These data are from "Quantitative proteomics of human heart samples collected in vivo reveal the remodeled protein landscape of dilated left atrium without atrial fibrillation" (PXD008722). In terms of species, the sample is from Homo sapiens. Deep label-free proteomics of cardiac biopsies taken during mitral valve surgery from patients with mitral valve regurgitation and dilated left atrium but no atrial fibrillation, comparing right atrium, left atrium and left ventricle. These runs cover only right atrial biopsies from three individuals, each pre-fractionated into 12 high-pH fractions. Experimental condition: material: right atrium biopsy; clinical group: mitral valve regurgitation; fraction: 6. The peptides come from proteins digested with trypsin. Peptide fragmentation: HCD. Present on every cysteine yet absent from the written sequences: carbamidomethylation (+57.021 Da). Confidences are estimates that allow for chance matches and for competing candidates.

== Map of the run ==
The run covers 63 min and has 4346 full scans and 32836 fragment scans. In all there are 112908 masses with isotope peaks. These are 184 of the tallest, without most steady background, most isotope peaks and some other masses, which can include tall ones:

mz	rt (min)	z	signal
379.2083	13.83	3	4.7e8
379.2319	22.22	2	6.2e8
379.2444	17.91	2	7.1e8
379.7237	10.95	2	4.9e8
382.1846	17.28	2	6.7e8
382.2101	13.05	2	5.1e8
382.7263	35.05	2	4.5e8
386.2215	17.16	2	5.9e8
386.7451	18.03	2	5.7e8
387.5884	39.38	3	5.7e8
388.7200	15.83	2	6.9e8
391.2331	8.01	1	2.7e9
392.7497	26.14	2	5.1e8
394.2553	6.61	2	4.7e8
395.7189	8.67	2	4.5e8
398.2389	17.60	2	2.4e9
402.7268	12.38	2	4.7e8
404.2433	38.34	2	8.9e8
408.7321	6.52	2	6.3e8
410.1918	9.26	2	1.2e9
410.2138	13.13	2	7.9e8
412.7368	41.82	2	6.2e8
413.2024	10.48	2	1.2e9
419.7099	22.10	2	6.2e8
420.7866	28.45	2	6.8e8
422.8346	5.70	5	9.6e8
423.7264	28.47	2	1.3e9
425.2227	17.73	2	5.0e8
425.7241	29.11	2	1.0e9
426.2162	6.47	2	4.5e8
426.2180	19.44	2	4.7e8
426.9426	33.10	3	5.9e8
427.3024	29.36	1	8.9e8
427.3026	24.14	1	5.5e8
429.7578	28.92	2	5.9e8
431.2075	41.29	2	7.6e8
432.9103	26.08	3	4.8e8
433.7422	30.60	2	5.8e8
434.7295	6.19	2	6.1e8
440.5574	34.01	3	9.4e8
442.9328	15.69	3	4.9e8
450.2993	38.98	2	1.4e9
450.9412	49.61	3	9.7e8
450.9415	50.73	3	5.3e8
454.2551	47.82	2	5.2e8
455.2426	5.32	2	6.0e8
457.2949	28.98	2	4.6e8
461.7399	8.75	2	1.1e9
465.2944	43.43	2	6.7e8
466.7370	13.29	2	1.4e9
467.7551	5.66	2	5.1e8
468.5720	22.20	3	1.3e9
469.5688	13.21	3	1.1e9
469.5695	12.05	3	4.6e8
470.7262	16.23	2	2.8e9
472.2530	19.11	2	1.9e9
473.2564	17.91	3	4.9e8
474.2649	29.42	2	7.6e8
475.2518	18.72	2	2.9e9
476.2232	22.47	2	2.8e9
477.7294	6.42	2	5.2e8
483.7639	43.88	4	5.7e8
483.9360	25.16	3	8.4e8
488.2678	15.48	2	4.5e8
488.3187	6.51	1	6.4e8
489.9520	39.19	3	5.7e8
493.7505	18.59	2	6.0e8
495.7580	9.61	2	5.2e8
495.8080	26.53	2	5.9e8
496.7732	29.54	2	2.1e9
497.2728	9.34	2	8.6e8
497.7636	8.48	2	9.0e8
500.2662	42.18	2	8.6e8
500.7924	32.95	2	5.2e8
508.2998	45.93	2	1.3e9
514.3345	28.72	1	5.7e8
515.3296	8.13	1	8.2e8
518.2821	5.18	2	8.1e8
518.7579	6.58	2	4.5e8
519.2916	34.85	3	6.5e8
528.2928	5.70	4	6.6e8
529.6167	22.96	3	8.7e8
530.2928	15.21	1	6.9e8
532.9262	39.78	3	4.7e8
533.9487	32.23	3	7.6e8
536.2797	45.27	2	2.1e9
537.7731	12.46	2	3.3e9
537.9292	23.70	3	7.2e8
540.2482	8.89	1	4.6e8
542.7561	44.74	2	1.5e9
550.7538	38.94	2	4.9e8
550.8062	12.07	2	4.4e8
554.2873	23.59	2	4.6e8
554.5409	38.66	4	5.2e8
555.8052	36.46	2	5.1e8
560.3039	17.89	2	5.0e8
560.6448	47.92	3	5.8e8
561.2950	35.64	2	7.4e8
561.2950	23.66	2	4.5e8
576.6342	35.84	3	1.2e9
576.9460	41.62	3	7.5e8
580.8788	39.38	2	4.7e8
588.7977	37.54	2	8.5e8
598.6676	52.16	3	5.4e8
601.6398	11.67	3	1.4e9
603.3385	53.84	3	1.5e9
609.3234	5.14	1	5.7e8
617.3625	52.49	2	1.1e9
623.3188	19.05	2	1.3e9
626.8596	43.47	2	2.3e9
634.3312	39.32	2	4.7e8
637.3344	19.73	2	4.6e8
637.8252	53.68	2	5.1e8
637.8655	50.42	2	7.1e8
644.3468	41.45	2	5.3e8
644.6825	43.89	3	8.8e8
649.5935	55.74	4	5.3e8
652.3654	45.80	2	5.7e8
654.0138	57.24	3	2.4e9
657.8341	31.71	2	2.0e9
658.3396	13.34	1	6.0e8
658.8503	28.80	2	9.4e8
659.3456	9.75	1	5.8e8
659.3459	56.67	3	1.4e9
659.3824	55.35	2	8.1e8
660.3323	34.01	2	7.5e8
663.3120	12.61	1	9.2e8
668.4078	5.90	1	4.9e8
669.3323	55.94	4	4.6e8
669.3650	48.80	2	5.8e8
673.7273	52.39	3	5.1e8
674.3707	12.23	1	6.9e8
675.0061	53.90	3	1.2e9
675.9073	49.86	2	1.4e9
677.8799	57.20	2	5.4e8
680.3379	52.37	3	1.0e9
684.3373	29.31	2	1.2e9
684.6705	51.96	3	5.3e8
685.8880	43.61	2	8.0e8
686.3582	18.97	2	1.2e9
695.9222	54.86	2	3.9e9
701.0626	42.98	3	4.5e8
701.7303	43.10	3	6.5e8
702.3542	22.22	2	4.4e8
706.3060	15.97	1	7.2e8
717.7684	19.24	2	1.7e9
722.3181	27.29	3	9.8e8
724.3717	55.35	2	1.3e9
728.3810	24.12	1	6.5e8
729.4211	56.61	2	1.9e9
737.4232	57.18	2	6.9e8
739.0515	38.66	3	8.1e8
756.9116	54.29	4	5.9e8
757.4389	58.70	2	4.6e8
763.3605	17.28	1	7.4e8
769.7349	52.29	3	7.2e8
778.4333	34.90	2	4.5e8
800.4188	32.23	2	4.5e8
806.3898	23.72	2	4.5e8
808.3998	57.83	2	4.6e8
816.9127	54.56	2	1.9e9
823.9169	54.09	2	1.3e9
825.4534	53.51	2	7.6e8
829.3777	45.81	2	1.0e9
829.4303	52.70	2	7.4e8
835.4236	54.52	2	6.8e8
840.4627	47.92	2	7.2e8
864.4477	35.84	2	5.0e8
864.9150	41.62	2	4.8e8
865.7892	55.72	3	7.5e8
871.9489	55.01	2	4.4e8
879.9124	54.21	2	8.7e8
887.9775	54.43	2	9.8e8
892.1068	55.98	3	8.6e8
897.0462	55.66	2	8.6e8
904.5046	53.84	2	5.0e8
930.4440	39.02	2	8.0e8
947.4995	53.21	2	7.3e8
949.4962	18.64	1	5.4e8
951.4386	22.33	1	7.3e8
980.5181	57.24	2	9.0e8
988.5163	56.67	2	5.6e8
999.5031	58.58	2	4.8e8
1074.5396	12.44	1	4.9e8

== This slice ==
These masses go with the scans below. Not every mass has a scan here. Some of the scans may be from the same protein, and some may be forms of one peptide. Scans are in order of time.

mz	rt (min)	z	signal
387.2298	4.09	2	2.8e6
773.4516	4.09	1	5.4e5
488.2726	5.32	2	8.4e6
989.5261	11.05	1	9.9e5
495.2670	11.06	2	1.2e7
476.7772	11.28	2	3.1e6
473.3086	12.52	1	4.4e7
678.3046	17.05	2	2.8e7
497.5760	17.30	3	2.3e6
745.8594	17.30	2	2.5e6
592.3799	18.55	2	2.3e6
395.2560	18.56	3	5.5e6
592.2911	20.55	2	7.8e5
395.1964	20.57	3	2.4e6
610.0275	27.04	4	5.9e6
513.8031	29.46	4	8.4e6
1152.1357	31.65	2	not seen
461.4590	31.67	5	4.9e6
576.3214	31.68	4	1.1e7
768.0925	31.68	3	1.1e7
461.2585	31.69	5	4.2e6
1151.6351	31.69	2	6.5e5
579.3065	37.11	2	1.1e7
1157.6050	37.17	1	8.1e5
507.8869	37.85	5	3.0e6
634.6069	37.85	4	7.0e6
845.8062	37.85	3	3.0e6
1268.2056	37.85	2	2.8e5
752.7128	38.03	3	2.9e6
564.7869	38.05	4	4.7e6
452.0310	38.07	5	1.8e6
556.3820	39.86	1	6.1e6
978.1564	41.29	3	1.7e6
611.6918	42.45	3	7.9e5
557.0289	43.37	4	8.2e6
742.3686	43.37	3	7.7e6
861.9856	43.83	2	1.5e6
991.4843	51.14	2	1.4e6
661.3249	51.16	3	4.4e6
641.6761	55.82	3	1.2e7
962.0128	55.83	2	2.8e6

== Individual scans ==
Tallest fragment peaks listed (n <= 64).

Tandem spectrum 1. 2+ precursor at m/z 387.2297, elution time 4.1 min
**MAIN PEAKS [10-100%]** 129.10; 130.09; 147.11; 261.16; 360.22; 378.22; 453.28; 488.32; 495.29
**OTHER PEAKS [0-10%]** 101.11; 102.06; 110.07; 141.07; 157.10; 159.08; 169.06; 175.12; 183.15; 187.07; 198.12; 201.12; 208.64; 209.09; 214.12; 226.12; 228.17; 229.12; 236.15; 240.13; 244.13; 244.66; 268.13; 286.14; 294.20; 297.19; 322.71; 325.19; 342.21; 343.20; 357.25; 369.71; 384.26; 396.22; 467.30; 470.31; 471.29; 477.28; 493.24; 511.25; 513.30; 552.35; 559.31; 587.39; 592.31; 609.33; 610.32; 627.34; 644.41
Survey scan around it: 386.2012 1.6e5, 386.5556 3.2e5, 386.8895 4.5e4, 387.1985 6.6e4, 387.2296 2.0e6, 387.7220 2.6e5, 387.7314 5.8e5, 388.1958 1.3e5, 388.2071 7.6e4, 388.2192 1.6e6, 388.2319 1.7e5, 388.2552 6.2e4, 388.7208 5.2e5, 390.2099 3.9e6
Plausible peptides:
1. EGVKVNK - confident
What each peak is:
147.11: y1
261.16: y2
360.22: y3
488.32: y4
244.66: y4^2
587.39: y5
294.20: y5^2
644.41: y6
322.71: y6^2
187.07: b2
286.14: b3
513.30: b5
627.34: b6
129.10: y1-18
130.09: y1-17
244.13: y2-17
342.21: y3-18
343.20: y3-17
470.31: y4-18
471.29: y4-17
236.15: y4-17^2
169.06: b2-18
268.13: b3-18
396.22: b4-18
495.29: b5-18
609.33: b6-18
610.32: b6-17
102.06: a1
159.08: a2
378.22: prec-18^2
157.10: internal GV
214.12: internal VN
228.17: internal VK
384.26: internal GVKV
101.11: immonium K

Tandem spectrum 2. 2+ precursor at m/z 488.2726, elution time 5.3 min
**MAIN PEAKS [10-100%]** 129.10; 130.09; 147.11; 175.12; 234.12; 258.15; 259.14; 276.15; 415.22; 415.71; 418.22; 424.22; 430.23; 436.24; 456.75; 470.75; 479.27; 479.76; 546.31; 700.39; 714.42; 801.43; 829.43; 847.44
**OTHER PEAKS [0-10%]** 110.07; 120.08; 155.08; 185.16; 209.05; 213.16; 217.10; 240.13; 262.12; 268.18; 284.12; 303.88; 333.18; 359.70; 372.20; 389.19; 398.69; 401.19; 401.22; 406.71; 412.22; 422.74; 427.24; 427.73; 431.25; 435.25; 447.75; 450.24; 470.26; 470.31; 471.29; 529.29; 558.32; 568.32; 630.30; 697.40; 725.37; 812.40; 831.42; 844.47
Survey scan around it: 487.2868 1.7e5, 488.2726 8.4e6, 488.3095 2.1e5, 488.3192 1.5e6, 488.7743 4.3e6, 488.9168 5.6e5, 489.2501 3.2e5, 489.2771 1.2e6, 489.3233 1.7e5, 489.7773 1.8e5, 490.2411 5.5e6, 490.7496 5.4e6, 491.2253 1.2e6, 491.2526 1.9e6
Plausible peptides:
1. NFRKPGEK - confident
What each peak is:
147.11: y1
276.15: y2
333.18: y3
430.23: y4
558.32: y5
714.42: y6
431.25: y7^2
262.12: b2
418.22: b3
546.31: b4
700.39: b6
829.43: b7
415.22: b7^2
129.10: y1-18
130.09: y1-17
258.15: y2-18
412.22: y4-18
697.40: y6-17
844.47: y7-17
422.74: y7-17^2
401.19: b3-17
529.29: b4-17
812.40: b7-17
406.71: b7-17^2
234.12: a2
801.43: a7
479.27: prec-18^2
479.76: prec-17^2
155.08: internal PG
284.12: internal PGE
120.08: immonium F

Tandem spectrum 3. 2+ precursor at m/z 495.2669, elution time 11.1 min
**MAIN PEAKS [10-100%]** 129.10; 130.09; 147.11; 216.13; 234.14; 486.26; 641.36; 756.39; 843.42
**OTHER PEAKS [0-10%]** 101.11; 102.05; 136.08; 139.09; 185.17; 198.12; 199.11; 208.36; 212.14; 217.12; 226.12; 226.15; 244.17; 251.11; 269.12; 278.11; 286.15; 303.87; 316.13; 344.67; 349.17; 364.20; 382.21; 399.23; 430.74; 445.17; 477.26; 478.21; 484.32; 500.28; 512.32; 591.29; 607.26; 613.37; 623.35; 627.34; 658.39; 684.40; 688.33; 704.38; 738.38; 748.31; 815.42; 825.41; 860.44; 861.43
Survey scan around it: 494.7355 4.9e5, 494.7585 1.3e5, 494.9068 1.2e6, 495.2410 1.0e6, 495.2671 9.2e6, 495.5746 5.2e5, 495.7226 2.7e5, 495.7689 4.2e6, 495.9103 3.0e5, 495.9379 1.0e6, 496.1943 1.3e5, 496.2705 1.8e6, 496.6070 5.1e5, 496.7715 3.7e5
Plausible peptides:
1. ERLLEDSK - confident
What each peak is:
147.11: y1
234.14: y2
349.17: y3
478.21: y4
591.29: y5
704.38: y6
430.74: y7^2
286.15: b2
399.23: b3
512.32: b4
641.36: b5
756.39: b6
843.42: b7
129.10: y1-18
130.09: y1-17
216.13: y2-18
217.12: y2-17
269.12: b2-17
382.21: b3-17
623.35: b5-18
738.38: b6-18
825.41: b7-18
102.05: a1
484.32: a4
613.37: a5
815.42: a7
486.26: prec-18^2
101.11: immonium K

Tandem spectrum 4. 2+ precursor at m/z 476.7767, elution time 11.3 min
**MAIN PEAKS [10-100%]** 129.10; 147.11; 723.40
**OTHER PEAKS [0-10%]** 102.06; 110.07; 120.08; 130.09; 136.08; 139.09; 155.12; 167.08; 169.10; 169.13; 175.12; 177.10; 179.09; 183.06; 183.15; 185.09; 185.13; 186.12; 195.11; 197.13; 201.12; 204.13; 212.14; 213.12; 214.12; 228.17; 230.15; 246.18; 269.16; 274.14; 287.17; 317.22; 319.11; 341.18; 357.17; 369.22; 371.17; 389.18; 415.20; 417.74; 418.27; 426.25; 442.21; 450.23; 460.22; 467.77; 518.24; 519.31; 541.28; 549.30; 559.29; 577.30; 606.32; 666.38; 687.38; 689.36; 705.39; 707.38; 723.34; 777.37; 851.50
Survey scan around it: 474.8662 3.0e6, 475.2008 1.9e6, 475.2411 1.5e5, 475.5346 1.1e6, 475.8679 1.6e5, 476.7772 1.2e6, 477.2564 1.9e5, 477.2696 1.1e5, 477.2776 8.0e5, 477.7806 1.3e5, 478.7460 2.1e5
Plausible peptides:
1. TKGFTTAVK - confident
What each peak is:
147.11: y1
246.18: y2
317.22: y3
418.27: y4
519.31: y5
666.38: y6
723.40: y7
851.50: y8
426.25: y8^2
230.15: b2
287.17: b3
707.38: b7
129.10: y1-18
130.09: y1-17
228.17: y2-18
201.12: y4-17^2
705.39: y7-18
417.74: y8-17^2
212.14: b2-18
213.12: b2-17
269.16: b3-18
689.36: b7-18
467.77: prec-18^2
186.12: internal KG
274.14: internal TTA
120.08: immonium F

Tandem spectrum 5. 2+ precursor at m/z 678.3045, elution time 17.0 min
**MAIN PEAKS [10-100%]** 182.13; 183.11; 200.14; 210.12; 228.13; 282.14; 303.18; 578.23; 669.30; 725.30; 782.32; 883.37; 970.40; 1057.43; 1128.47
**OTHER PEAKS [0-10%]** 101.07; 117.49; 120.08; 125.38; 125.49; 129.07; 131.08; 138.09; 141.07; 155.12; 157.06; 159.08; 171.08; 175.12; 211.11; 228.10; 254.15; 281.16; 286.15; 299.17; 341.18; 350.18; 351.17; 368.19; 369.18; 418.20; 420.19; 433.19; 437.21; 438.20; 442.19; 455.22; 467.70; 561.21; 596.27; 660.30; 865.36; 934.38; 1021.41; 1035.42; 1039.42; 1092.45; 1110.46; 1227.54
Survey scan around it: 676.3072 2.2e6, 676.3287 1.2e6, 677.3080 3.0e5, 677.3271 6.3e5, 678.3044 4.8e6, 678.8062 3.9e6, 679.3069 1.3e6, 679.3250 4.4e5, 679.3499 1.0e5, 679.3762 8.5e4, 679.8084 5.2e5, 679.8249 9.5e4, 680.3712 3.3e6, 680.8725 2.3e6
Plausible peptides:
1. QVASSTGFCDQR - confident
What each peak is:
175.12: y1
303.18: y2
418.20: y3
578.23: y4
725.30: y5
782.32: y6
883.37: y7
442.19: y7^2
970.40: y8
1057.43: y9
1128.47: y10
1227.54: y11
228.13: b2
299.17: b3
286.15: y2-17
561.21: y4-17
865.36: y7-18
433.19: y7-18^2
1039.42: y9-18
1110.46: y10-18
210.12: b2-18
211.11: b2-17
281.16: b3-18
282.14: b3-17
368.19: b4-18
369.18: b4-17
455.22: b5-18
1035.42: b10-18
101.07: a1
200.14: a2
669.30: prec-18^2
131.08: internal AS-28
141.07: internal AS-18
159.08: internal AS
120.08: immonium F

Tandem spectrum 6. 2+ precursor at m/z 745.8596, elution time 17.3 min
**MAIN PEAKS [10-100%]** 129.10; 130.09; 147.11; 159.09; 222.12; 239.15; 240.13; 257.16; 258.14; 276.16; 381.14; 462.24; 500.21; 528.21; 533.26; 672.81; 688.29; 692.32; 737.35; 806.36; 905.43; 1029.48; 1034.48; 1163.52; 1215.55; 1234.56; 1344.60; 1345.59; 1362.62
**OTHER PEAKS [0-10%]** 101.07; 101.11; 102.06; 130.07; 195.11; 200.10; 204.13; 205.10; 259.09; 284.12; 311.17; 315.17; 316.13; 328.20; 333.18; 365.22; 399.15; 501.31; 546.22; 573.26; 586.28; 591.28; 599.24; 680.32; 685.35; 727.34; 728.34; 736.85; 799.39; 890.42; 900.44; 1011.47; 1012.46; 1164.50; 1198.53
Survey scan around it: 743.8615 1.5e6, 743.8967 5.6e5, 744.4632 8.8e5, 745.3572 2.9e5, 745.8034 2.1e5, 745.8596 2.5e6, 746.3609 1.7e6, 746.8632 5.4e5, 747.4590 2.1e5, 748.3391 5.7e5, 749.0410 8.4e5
Plausible peptides:
1. KQAEEVNTEWEK - confident
What each peak is:
147.11: y1
276.16: y2
462.24: y3
591.28: y4
692.32: y5
806.36: y6
905.43: y7
1034.48: y8
1163.52: y9
1234.56: y10
1362.62: y11
257.16: b2
328.20: b3
586.28: b5
685.35: b6
799.39: b7
900.44: b8
1029.48: b9
1215.55: b10
1344.60: b11
672.81: b11^2
129.10: y1-18
130.09: y1-17
258.14: y2-18
573.26: y4-18
1345.59: y11-17
239.15: b2-18
240.13: b2-17
311.17: b3-17
1011.47: b9-18
1012.46: b9-17
1198.53: b10-17
101.11: a1
736.85: prec-18^2
737.35: prec-17^2
200.10: internal QA
259.09: internal EE
315.17: internal VNT
316.13: internal EW
546.22: internal TEWE
101.07: immonium Q
102.06: immonium E
159.09: immonium W

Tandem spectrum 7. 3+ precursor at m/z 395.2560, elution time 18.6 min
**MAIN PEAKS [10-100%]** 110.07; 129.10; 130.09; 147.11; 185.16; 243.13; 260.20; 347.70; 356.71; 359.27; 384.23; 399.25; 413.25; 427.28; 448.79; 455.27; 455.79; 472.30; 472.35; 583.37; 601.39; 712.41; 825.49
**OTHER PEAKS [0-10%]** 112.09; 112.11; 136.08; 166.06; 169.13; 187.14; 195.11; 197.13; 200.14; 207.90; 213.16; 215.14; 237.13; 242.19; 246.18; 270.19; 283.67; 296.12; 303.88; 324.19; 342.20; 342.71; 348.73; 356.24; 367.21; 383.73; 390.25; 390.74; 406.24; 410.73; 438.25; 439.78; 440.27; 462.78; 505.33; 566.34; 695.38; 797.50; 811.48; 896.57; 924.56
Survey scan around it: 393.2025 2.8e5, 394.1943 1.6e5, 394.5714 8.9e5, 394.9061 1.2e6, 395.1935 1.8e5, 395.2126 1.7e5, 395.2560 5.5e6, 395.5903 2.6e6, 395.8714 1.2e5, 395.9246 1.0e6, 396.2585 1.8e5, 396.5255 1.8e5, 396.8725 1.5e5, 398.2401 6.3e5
Plausible peptides:
1. RLNAKEIVLK - confident
What each peak is:
147.11: y1
260.20: y2
359.27: y3
472.35: y4
601.39: y5
270.19: b2
384.23: b3
455.27: b4
583.37: b5
712.41: b6
356.71: b6^2
825.49: b7
413.25: b7^2
924.56: b8
462.78: b8^2
129.10: y1-18
130.09: y1-17
242.19: y2-18
367.21: b3-17
438.25: b4-17
566.34: b5-17
283.67: b5-17^2
695.38: b6-17
347.70: b6-18^2
356.24: a3
427.28: a4
797.50: a7
896.57: a8
185.16: internal IV-28
200.14: internal AK
213.16: internal IV
215.14: internal EI-28
243.13: internal EI
324.19: internal EIV-18
342.20: internal EIV
112.09: immonium R-17

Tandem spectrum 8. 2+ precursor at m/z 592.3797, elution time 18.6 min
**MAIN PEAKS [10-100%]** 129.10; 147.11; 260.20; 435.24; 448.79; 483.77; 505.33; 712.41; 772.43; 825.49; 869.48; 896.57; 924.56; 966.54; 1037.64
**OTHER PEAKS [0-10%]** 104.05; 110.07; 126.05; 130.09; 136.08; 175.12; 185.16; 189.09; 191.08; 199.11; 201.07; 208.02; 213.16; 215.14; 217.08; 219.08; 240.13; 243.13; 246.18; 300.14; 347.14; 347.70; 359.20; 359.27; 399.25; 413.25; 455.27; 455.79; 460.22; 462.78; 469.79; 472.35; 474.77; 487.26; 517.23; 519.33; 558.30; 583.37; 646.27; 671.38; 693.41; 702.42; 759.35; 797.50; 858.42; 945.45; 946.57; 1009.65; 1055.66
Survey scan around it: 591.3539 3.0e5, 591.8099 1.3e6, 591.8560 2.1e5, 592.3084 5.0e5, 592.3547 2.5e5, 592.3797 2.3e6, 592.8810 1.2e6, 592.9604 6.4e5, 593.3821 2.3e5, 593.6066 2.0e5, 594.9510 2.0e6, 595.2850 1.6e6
Same neutral mass as scan 7, in a different charge state and at about the same time. Recurring here: that scan's b7, b7^2, b8, b8^2, y1, y2, y3 and y4.
Plausible peptides:
1. RLNAKEIVLK - confident
What each peak is:
147.11: y1
260.20: y2
359.27: y3
472.35: y4
455.27: b4
583.37: b5
712.41: b6
825.49: b7
413.25: b7^2
924.56: b8
462.78: b8^2
1037.64: b9
519.33: b9^2
129.10: y1-18
130.09: y1-17
347.70: b6-18^2
797.50: a7
896.57: a8
1009.65: a9

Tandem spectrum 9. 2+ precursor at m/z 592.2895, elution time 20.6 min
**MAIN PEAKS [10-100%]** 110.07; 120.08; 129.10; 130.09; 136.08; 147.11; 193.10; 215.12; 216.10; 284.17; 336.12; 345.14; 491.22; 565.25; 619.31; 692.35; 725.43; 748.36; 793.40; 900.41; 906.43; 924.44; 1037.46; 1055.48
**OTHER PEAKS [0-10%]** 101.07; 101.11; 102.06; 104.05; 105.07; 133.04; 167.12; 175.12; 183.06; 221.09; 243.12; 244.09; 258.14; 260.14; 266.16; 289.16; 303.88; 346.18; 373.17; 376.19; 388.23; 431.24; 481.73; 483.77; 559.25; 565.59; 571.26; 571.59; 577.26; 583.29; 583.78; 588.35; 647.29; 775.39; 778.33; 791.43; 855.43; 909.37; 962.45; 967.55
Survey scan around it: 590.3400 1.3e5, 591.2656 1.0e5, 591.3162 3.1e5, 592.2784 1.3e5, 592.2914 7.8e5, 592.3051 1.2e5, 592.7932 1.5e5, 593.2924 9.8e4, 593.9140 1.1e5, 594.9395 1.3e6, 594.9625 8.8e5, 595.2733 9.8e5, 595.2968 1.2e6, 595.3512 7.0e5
Plausible peptides:
1. KMMTGGFFHK - confident
What each peak is:
147.11: y1
284.17: y2
431.24: y3
692.35: y6
793.40: y7
924.44: y8
1055.48: y9
260.14: b2
900.41: b8
1037.46: b9
129.10: y1-18
130.09: y1-17
266.16: y2-18
775.39: y7-18
906.43: y8-18
243.12: b2-17
373.17: b3-18
101.11: a1
583.29: prec-18^2
583.78: prec-17^2
216.10: internal TGG
104.05: immonium M
110.07: immonium H
120.08: immonium F

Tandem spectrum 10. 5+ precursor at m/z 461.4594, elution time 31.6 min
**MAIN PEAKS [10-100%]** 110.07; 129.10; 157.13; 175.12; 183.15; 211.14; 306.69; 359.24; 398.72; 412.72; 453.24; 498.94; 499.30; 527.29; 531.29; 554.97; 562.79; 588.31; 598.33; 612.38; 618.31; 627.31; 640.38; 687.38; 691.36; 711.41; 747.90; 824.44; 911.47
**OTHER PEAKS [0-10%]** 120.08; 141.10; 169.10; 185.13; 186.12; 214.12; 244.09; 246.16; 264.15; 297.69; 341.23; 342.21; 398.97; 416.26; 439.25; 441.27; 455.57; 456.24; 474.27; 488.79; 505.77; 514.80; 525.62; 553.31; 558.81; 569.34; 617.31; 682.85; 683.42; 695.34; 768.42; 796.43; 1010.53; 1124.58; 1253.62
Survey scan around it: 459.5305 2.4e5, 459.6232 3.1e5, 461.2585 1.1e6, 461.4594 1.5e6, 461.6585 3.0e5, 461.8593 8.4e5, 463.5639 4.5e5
Plausible peptides:
1. ALRGEIAPLKENVSHVNDLAR as its M+1 isotope - confident
What each peak is:
175.12: y1
246.16: y2
359.24: y3
474.27: y4
588.31: y5
687.38: y6
824.44: y7
412.72: y7^2
911.47: y8
456.24: y8^2
1010.53: y9
505.77: y9^2
1124.58: y10
562.79: y10^2
1253.62: y11
627.31: y11^2
691.36: y12^2
747.90: y13^2
498.94: y13^3
796.43: y14^2
531.29: y14^3
554.97: y15^3
185.13: b2
341.23: b3
527.29: b5
264.15: b5^2
640.38: b6
711.41: b7
342.21: y3-17
618.31: y11-18^2
682.85: y12-17^2
157.13: a2
612.38: a6
683.42: a7
141.10: internal AP-28
169.10: internal AP
183.15: internal PL-28
186.12: internal NV-28
211.14: internal PL
214.12: internal NV
244.09: internal EN
110.07: immonium H

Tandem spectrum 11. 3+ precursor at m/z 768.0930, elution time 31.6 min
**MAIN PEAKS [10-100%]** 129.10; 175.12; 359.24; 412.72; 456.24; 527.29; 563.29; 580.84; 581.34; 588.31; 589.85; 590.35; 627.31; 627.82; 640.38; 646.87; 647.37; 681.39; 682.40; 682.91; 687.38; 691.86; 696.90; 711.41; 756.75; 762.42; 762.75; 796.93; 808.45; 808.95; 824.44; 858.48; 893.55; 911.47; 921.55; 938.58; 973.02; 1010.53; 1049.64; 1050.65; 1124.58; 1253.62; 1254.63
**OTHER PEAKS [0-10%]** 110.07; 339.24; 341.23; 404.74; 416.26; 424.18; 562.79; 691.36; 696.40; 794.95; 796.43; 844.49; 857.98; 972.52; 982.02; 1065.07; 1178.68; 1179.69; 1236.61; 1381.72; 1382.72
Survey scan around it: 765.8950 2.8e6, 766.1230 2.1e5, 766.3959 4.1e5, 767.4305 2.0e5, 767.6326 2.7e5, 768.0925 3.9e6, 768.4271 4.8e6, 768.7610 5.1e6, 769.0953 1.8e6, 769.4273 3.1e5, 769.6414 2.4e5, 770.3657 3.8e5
Plausible peptides:
1. ALRGEIAPLKENVSHVNDLAR - confident
What each peak is:
175.12: y1
359.24: y3
588.31: y5
687.38: y6
824.44: y7
412.72: y7^2
911.47: y8
456.24: y8^2
1010.53: y9
1124.58: y10
562.79: y10^2
1253.62: y11
627.31: y11^2
1381.72: y12
691.36: y12^2
796.43: y14^2
341.23: b3
527.29: b5
640.38: b6
711.41: b7
404.74: b8^2
921.55: b9
1049.64: b10
1178.68: b11
589.85: b11^2
646.87: b12^2
696.40: b13^2
808.45: b15^2
857.98: b16^2
972.52: b18^2
580.84: b11-18^2
893.55: a9
762.42: prec-17^3
339.24: internal PLK
681.39: internal PLKENV
110.07: immonium H
581.34: b11-18^2+i
590.35: b11^2+i
627.82: y11^2+i
647.37: b12^2+i
691.86: y12^2+i
762.75: prec-17^3+i
796.93: y14^2+i
808.95: b15^2+i
1050.65: b10+i
1179.69: b11+i
1254.63: y11+i
1382.72: y12+i

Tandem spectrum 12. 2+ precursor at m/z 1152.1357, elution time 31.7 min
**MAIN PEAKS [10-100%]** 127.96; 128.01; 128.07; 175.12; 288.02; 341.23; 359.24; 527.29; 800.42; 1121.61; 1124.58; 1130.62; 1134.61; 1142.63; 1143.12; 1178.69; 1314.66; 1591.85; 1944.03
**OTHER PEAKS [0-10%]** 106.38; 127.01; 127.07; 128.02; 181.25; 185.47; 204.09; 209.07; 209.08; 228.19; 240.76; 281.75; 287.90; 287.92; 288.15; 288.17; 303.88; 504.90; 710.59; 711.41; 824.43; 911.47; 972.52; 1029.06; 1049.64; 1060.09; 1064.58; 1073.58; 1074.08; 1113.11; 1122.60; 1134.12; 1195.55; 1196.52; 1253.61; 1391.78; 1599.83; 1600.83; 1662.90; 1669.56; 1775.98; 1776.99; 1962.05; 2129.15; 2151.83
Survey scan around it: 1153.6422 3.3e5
Plausible peptides:
1. ALRGEIAPLKENVSHVNDLAR as its M+1 isotope - confident
What each peak is:
175.12: y1
359.24: y3
824.43: y7
911.47: y8
1124.58: y10
1253.61: y11
1591.85: y14
1662.90: y15
1775.98: y16
1962.05: y18
341.23: b3
527.29: b5
711.41: b7
1049.64: b10
1178.69: b11
1944.03: b18
972.52: b18^2
1029.06: b19^2
1064.58: b20^2
1142.63: prec-18^2
1143.12: prec-17^2
1776.99: y16+i

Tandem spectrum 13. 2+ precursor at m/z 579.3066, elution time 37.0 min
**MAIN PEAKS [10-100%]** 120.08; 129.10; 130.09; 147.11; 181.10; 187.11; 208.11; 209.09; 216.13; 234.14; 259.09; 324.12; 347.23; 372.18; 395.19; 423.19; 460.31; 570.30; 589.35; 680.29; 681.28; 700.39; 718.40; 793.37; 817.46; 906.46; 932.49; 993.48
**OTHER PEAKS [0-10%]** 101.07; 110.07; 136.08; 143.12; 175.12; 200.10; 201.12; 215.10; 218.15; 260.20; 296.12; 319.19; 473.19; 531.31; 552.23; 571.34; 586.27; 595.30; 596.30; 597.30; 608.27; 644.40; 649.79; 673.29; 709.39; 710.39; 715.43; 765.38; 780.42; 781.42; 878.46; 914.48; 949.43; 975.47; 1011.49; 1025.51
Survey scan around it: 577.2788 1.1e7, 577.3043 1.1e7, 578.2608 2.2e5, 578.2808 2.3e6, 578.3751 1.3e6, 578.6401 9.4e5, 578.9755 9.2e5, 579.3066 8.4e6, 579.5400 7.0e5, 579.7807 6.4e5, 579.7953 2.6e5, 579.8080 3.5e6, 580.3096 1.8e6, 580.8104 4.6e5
Plausible peptides:
1. QPDVEEILSK - confident
What each peak is:
147.11: y1
234.14: y2
347.23: y3
460.31: y4
589.35: y5
718.40: y6
817.46: y7
932.49: y8
1011.49: b9
129.10: y1-18
130.09: y1-17
216.13: y2-18
571.34: y5-18
700.39: y6-18
914.48: y8-18
208.11: b2-18
209.09: b2-17
324.12: b3-17
423.19: b4-17
552.23: b5-17
680.29: b6-18
793.37: b7-18
906.46: b8-18
993.48: b9-18
101.07: a1
570.30: prec-18^2
187.11: internal DV-28
201.12: internal LS
215.10: internal DV
259.09: internal EE
372.18: internal EEI
473.19: internal DVEE

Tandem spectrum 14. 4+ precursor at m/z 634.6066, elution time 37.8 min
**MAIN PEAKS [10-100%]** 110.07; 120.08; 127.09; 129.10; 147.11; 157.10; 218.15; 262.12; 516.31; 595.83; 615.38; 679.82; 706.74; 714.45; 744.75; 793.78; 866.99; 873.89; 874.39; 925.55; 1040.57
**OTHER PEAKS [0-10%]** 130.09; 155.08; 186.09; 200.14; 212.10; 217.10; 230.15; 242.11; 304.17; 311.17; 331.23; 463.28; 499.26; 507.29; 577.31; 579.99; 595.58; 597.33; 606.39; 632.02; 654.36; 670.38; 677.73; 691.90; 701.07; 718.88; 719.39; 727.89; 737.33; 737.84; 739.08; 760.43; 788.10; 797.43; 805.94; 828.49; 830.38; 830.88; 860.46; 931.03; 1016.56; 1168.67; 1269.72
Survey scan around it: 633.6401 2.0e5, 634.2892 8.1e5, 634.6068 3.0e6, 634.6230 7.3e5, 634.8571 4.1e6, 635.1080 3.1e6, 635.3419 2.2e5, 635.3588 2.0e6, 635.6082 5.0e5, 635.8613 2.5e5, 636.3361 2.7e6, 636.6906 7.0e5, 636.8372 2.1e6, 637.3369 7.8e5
Plausible peptides:
1. GVFNSGLKGGVHLTKDPNVVGQLAK - confident
What each peak is:
147.11: y1
218.15: y2
331.23: y3
230.15: y4^2
516.31: y5
615.38: y6
714.45: y7
828.49: y8
925.55: y9
463.28: y9^2
1040.57: y10
1168.67: y11
1269.72: y12
691.90: y13^2
760.43: y14^2
507.29: y14^3
866.99: y17^2
931.03: y18^2
677.73: y20^3
706.74: y21^3
744.75: y22^3
793.78: y23^3
595.58: y23^4
157.10: b2
304.17: b3
860.46: b9
1016.56: b11
577.31: b12^2
805.94: b16^2
130.09: y1-17
200.14: y2-18
129.10: a2
186.09: internal GQ
212.10: internal PN
262.12: internal FN
311.17: internal PNV
110.07: immonium H
120.08: immonium F
595.83: y23^4+i

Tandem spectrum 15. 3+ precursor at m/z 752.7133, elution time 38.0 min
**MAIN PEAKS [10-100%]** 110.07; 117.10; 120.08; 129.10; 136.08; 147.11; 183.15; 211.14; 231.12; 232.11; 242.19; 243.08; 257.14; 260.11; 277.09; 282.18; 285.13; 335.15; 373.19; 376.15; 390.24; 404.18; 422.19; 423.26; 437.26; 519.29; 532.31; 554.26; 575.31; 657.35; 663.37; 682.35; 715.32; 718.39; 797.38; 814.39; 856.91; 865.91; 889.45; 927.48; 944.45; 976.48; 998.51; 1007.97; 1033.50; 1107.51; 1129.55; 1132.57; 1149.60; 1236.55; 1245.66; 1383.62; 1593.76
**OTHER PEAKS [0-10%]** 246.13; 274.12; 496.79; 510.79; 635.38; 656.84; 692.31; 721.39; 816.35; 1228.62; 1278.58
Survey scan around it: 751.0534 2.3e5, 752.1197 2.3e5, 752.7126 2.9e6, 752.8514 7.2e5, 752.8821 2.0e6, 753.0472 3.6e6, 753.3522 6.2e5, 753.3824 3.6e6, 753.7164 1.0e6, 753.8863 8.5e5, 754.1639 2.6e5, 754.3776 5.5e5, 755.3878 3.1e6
Plausible peptides:
1. LKHFHPLFEYFDYESRK - confident
What each peak is:
147.11: y1
390.24: y3
519.29: y4
682.35: y5
797.38: y6
944.45: y7
1107.51: y8
554.26: y8^2
1236.55: y9
1383.62: y10
692.31: y10^2
1593.76: y12
865.91: y13^2
1007.97: y15^2
242.19: b2
663.37: b5
437.26: b7^2
510.79: b8^2
575.31: b9^2
656.84: b10^2
129.10: y1-18
856.91: y13-18^2
635.38: a5
183.15: internal PL-28
211.14: internal PL
257.14: internal HF-28
285.13: internal HF
422.19: internal HFH
110.07: immonium H
120.08: immonium F
136.08: immonium Y
657.35: b10^2+i
Likely co-fragmented peptide: VCIVGSGNWGSAVAK, charge 2, m/z 752.88; its peaks: b2 260.11, b3 373.19, y6 532.31, y7 718.39, y9 889.45, y10 976.48, y11 1033.50, y12 1132.57, y13 1245.66

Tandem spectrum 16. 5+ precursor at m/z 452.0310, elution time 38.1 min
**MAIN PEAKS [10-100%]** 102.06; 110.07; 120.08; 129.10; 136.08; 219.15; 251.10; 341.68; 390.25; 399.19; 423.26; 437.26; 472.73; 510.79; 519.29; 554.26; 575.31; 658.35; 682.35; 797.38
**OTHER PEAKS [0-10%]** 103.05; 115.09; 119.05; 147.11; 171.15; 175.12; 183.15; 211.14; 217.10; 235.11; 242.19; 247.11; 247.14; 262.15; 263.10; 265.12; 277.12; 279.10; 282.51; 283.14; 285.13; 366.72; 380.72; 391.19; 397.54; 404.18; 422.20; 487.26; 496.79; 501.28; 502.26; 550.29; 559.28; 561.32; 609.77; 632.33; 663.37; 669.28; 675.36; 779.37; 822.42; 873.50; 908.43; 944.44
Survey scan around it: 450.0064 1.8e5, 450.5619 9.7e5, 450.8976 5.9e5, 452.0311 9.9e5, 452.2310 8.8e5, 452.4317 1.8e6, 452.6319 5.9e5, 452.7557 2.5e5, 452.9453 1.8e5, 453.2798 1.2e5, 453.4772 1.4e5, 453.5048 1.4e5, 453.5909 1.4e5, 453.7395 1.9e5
Same neutral mass as scan 15, at another charge and at about the same time. Recurring here: that scan's b9^2, y1, y3, y4, y5, y6, y7 and y8^2.
Plausible peptides:
1. LKHFHPLFEYFDYESRK - confident
What each peak is:
147.11: y1
390.25: y3
519.29: y4
682.35: y5
341.68: y5^2
797.38: y6
399.19: y6^2
944.44: y7
472.73: y7^2
554.26: y8^2
242.19: b2
663.37: b5
380.72: b6^2
873.50: b7
437.26: b7^2
510.79: b8^2
575.31: b9^2
487.26: b11^3
129.10: y1-18
501.28: y4-18
502.26: y4-17
779.37: y6-18
609.77: y9-18^2
183.15: internal PL-28
211.14: internal PL
235.11: internal FD-28
251.10: internal DY-28
263.10: internal FD
277.12: internal FE
279.10: internal DY
285.13: internal HF
422.20: internal HFH
550.29: internal KHFH
102.06: immonium E
110.07: immonium H
120.08: immonium F
136.08: immonium Y

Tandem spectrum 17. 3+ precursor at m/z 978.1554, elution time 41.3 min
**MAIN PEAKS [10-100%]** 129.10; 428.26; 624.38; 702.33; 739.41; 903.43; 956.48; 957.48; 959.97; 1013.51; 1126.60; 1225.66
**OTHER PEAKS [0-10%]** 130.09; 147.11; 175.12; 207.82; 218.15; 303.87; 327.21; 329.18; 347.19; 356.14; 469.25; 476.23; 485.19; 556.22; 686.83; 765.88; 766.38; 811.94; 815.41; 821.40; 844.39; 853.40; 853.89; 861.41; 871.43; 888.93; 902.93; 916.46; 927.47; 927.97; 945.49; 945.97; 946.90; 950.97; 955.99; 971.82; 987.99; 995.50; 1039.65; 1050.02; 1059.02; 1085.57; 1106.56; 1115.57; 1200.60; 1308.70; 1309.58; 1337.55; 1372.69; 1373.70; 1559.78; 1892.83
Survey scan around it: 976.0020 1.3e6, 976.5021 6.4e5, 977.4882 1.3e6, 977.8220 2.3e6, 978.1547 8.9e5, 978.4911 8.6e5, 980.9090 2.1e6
Plausible peptides:
1. KKTVAGIIVEPIQ[Deamidated]SEGGDNHASDDFFR as its M+1 isotope - tentative
2. KKTVAGIIVEPIQSEGGDN[Deamidated]HASDDFFR as its M+1 isotope - doubtful
What each peak is (first sequence):
175.12: y1
469.25: y3
1337.55: y12
946.90: y17^2
129.10: b2^2
1039.65: b10
971.82: prec-18^3

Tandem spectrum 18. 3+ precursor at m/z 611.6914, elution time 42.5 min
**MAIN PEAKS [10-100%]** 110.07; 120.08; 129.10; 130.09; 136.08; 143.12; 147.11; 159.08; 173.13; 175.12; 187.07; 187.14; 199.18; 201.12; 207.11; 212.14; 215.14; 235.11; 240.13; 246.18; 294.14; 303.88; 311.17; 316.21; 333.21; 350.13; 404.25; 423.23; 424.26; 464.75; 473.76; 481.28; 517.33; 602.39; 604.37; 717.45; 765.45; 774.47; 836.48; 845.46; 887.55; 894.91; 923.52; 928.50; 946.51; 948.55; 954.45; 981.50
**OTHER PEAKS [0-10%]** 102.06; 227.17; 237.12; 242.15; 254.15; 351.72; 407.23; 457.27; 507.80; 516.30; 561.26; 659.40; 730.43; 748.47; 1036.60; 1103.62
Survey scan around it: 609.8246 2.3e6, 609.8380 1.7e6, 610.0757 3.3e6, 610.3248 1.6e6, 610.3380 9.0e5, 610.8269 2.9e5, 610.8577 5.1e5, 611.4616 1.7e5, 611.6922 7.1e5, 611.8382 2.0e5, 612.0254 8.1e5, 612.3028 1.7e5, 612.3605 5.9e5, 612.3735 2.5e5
Plausible peptides:
1. KRVQFADTLGLSLASVK - confident
What each peak is:
147.11: y1
246.18: y2
333.21: y3
404.25: y4
517.33: y5
604.37: y6
717.45: y7
774.47: y8
887.55: y9
1103.62: y11
659.40: b5
730.43: b6
845.46: b7
423.23: b7^2
946.51: b8
473.76: b8^2
129.10: y1-18
130.09: y1-17
928.50: b8-18
464.75: b8-18^2
120.08: immonium F

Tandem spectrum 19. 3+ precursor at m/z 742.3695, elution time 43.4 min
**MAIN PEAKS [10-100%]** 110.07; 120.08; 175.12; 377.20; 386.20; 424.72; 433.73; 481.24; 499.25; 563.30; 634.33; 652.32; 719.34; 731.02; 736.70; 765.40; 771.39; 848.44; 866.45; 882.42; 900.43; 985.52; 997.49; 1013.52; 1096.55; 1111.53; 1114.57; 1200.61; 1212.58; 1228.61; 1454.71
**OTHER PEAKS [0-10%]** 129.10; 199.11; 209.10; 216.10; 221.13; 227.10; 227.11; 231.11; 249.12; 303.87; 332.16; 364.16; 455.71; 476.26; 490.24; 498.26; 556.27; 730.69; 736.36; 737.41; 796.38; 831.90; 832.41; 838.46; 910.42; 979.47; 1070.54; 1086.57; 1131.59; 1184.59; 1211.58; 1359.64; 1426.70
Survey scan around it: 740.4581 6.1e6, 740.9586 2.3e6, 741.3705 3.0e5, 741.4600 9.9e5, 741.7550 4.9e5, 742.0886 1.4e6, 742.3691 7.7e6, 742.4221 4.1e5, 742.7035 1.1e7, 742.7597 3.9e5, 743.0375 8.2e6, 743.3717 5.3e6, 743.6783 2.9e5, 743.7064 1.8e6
Plausible peptides:
1. SRGFGFITFTNPEHASVAMR - confident
What each peak is:
175.12: y1
377.20: y3
476.26: y4
563.30: y5
634.33: y6
771.39: y7
386.20: y7^2
900.43: y8
997.49: y9
499.25: y9^2
1111.53: y10
556.27: y10^2
1212.58: y11
1359.64: y12
652.32: b6
765.40: b7
866.45: b8
433.73: b8^2
1013.52: b9
1114.57: b10
1228.61: b11
1454.71: b13
796.38: b14^2
831.90: b15^2
882.42: y8-18
979.47: y9-18
490.24: y9-18^2
227.11: b2-17
848.44: b8-18
424.72: b8-18^2
498.26: b9-18^2
1096.55: b10-18
1211.58: b11-17
719.34: b13-17^2
737.41: a7
838.46: a8
985.52: a9
1086.57: a10
1200.61: a11
1426.70: a13
736.36: prec-18^3
736.70: prec-17^3
199.11: internal PE-28
209.10: internal HA
216.10: internal TN
221.13: internal TF-28
227.10: internal PE
231.11: internal TF-18
249.12: internal TF
364.16: internal PEH
110.07: immonium H
120.08: immonium F
832.41: b15^2+i

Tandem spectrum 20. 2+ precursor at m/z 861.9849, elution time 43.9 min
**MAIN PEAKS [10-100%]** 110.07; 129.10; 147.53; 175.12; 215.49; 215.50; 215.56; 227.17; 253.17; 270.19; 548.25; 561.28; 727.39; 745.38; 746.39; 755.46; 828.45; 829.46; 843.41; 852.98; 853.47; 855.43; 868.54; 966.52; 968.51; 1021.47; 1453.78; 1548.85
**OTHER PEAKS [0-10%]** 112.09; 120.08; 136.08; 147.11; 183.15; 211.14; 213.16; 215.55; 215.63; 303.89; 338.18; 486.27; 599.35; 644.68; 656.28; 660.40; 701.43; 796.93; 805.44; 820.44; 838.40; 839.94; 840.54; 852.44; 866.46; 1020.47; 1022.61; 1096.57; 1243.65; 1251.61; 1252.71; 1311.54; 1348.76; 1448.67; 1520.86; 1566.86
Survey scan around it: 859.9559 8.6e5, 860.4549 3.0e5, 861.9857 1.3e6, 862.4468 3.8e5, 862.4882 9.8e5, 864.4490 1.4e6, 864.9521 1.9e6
Plausible peptides:
1. LRPLFQLPGPSAAAER - confident
What each peak is:
175.12: y1
855.43: y9
968.51: y10
1096.57: y11
1243.65: y12
1453.78: y14
727.39: y14^2
805.44: y15^2
270.19: b2
755.46: b6
868.54: b7
1022.61: b9
1348.76: b13
1548.85: b15
838.40: y9-17
796.93: y15-17^2
253.17: b2-17
840.54: a7
1520.86: a15
852.98: prec-18^2
853.47: prec-17^2
183.15: internal PL-28
211.14: internal PL
486.27: internal PLFQ
599.35: internal PLFQL
112.09: immonium R-17
120.08: immonium F

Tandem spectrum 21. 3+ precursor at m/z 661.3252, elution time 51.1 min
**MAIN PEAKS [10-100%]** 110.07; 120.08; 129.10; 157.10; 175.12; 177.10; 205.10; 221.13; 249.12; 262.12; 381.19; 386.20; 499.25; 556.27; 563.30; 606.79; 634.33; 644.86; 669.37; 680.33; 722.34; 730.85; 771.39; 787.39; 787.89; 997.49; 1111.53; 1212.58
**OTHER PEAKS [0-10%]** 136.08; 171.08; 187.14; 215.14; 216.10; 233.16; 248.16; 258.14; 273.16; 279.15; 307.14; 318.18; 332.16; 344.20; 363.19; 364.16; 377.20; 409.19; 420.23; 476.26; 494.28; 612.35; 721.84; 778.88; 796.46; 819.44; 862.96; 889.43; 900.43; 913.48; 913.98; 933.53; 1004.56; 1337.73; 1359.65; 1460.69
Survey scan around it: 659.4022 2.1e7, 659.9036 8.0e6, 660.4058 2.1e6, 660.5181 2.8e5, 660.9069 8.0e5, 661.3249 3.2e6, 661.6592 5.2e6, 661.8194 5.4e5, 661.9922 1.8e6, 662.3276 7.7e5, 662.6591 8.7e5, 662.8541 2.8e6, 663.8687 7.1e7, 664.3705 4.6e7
Compared with scan 19, the neutral mass is about 243.13 Da lighter. The peaks in common include scan 19's y7^2, y8, y9, y9^2, y10, y10^2, y11 and y12. Moved by the same mass: that scan's b6 to 409.19 (b4 here).
Plausible peptides:
1. GFGFITFTNPEHASVAMR - confident
What each peak is:
175.12: y1
377.20: y3
476.26: y4
563.30: y5
634.33: y6
771.39: y7
386.20: y7^2
900.43: y8
997.49: y9
499.25: y9^2
1111.53: y10
556.27: y10^2
1212.58: y11
606.79: y11^2
1359.65: y12
680.33: y12^2
1460.69: y13
730.85: y13^2
787.39: y14^2
889.43: y16^2
205.10: b2
262.12: b3
409.19: b4
721.84: y13-18^2
722.34: y13-17^2
778.88: y14-17^2
177.10: a2
381.19: a4
187.14: internal IT-28
215.14: internal IT
216.10: internal TN
221.13: internal TF-28
249.12: internal TF
258.14: internal ASV
318.18: internal GFI
364.16: internal PEH
110.07: immonium H
120.08: immonium F
787.89: y14^2+i

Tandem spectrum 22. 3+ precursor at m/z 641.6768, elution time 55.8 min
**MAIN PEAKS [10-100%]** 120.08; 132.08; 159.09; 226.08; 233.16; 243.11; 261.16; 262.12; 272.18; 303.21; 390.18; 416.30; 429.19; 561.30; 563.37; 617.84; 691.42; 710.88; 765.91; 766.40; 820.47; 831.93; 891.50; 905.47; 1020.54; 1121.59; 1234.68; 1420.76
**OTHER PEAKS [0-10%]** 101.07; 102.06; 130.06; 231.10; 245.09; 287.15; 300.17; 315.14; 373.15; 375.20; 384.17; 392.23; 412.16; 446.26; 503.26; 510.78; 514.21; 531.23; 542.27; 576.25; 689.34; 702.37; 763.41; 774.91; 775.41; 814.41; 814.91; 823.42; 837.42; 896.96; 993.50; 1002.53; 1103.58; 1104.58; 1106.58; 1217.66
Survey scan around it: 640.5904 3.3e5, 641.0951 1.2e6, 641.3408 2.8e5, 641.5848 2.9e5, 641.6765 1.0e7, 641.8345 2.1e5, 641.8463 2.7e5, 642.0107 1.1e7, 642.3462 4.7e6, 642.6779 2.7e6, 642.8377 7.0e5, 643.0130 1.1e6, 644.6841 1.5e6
Plausible peptides:
1. IFNQWLTEAEQFLRK - confident
What each peak is:
303.21: y2
416.30: y3
563.37: y4
691.42: y5
820.47: y6
891.50: y7
446.26: y7^2
1020.54: y8
510.78: y8^2
1121.59: y9
561.30: y9^2
1234.68: y10
617.84: y10^2
1420.76: y11
710.88: y11^2
774.91: y12^2
831.93: y13^2
905.47: y14^2
261.16: b2
375.20: b3
503.26: b4
689.34: b5
1002.53: y8-18
1103.58: y9-18
1104.58: y9-17
1217.66: y10-17
702.37: y11-17^2
765.91: y12-18^2
766.40: y12-17^2
823.42: y13-17^2
896.96: y14-17^2
233.16: a2
231.10: internal TE
243.11: internal NQ
262.12: internal FN
272.18: internal WL-28
287.15: internal QW-28
300.17: internal WL
315.14: internal QW
390.18: internal FNQ
429.19: internal NQW
542.27: internal NQWL
576.25: internal FNQW
101.07: immonium Q
102.06: immonium E
120.08: immonium F
159.09: immonium W
775.41: y12^2+i

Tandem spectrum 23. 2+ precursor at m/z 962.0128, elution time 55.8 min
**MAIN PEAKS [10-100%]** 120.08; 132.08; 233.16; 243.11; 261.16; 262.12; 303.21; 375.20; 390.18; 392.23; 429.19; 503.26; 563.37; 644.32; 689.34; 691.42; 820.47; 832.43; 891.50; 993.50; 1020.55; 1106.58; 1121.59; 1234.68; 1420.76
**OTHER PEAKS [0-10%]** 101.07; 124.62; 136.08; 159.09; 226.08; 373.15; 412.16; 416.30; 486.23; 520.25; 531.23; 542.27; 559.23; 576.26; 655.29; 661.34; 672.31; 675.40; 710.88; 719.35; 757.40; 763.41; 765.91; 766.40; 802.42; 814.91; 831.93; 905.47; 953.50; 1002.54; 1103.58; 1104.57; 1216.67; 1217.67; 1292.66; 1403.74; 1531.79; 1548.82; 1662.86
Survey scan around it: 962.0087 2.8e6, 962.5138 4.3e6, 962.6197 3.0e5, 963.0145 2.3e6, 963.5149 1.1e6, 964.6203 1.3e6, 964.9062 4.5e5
The same neutral mass as scan 22, at another charge and at about the same time. Recurring here: scan 22's y7, y8, y9, y10, y11, y11^2, y13^2 and y14^2.
Plausible peptides:
1. IFNQWLTEAEQFLRK - confident
What each peak is:
303.21: y2
416.30: y3
563.37: y4
691.42: y5
820.47: y6
891.50: y7
1020.55: y8
1121.59: y9
1234.68: y10
1420.76: y11
710.88: y11^2
1548.82: y12
1662.86: y13
831.93: y13^2
905.47: y14^2
261.16: b2
375.20: b3
503.26: b4
689.34: b5
802.42: b6
1002.54: y8-18
1103.58: y9-18
1104.57: y9-17
1216.67: y10-18
1403.74: y11-17
1531.79: y12-17
765.91: y12-18^2
766.40: y12-17^2
486.23: b4-17
672.31: b5-17
233.16: a2
661.34: a5
953.50: prec-17^2
243.11: internal NQ
262.12: internal FN
390.18: internal FNQ
429.19: internal NQW
542.27: internal NQWL
576.26: internal FNQW
101.07: immonium Q
120.08: immonium F
159.09: immonium W
832.43: y13^2+i
1217.67: y10-18+i

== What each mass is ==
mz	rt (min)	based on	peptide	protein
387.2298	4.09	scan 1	EGVKVNK	SUCLG2
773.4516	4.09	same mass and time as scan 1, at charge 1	EGVKVNK	SUCLG2
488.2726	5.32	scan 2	NFRKPGEK	NONO
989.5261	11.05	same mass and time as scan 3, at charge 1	ERLLEDSK	DMD
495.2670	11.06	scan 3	ERLLEDSK	DMD
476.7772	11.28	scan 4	TKGFTTAVK	AGPAT3
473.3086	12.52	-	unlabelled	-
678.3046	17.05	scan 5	QVASSTGFCDQR	DMD
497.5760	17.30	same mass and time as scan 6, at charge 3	KQAEEVNTEWEK	DMD
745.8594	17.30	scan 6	KQAEEVNTEWEK	DMD
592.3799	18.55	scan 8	RLNAKEIVLK	SUCLG2
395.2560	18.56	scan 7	RLNAKEIVLK	SUCLG2
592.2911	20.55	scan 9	KMMTGGFFHK	ABAT
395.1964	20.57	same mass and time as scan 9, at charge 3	KMMTGGFFHK	ABAT
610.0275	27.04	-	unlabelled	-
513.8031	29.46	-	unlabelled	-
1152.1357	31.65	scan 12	ALRGEIAPLKENVSHVNDLAR as its M+1 isotope	DMD
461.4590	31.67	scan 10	ALRGEIAPLKENVSHVNDLAR as its M+1 isotope	DMD
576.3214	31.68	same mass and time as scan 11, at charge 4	ALRGEIAPLKENVSHVNDLAR	DMD
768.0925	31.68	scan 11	ALRGEIAPLKENVSHVNDLAR	DMD
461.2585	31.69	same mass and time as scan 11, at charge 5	ALRGEIAPLKENVSHVNDLAR	DMD
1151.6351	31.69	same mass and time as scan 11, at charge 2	ALRGEIAPLKENVSHVNDLAR	DMD
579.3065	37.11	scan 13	QPDVEEILSK	DMD
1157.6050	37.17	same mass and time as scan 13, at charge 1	QPDVEEILSK	DMD
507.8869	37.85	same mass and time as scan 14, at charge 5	GVFNSGLKGGVHLTKDPNVVGQLAK	SUCLG2
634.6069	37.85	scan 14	GVFNSGLKGGVHLTKDPNVVGQLAK	SUCLG2
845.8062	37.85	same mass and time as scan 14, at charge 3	GVFNSGLKGGVHLTKDPNVVGQLAK	SUCLG2
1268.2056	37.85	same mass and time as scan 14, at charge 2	GVFNSGLKGGVHLTKDPNVVGQLAK	SUCLG2
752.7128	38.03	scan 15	LKHFHPLFEYFDYESRK	VPS35
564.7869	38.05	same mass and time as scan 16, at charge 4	LKHFHPLFEYFDYESRK	VPS35
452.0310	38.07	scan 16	LKHFHPLFEYFDYESRK	VPS35
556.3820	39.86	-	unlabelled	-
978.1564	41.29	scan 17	KKTVAGIIVEPIQ[Deamidated]SEGGDNHASDDFFR as its M+1 isotope (uncertain)	ABAT, if the peptide is right
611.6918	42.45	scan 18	KRVQFADTLGLSLASVK	PPP1R3G
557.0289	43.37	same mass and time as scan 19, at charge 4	SRGFGFITFTNPEHASVAMR	RBM3
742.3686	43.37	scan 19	SRGFGFITFTNPEHASVAMR	RBM3
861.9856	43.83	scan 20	LRPLFQLPGPSAAAER	PPP1R3G
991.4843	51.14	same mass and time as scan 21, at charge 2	GFGFITFTNPEHASVAMR	RBM3
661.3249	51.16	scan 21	GFGFITFTNPEHASVAMR	RBM3
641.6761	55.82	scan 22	IFNQWLTEAEQFLRK	DMD
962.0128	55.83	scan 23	IFNQWLTEAEQFLRK	DMD

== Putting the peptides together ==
- Scans 1, 7, 8 and 14: 3 peptides of Succinate--CoA ligase [GDP-forming] subunit beta, mitochondrial (SUCLG2, Q96I99). These scans cover residues 74-83, 94-118 and 133-139 of its 432 residues.
- Scans 3, 5, 6, 10, 11, 12, 13, 22 and 23: 6 peptides of Dystrophin (DMD, P11532). These scans cover residues 2115-2129, 2376-2385, 2722-2729, 2906-2917, 2980-3000 and 3221-3232 of its 3685 residues.
- Scans 18 and 20: 2 peptides of Protein phosphatase 1 regulatory subunit 3G (PPP1R3G, B7ZBB8). These scans cover residues 130-146 and 197-212 of its 358 residues.
- Scans 19 and 21: 2 peptides of RNA-binding protein 3 (RBM3, P98179). These scans cover residues 46-65 of its 157 residues.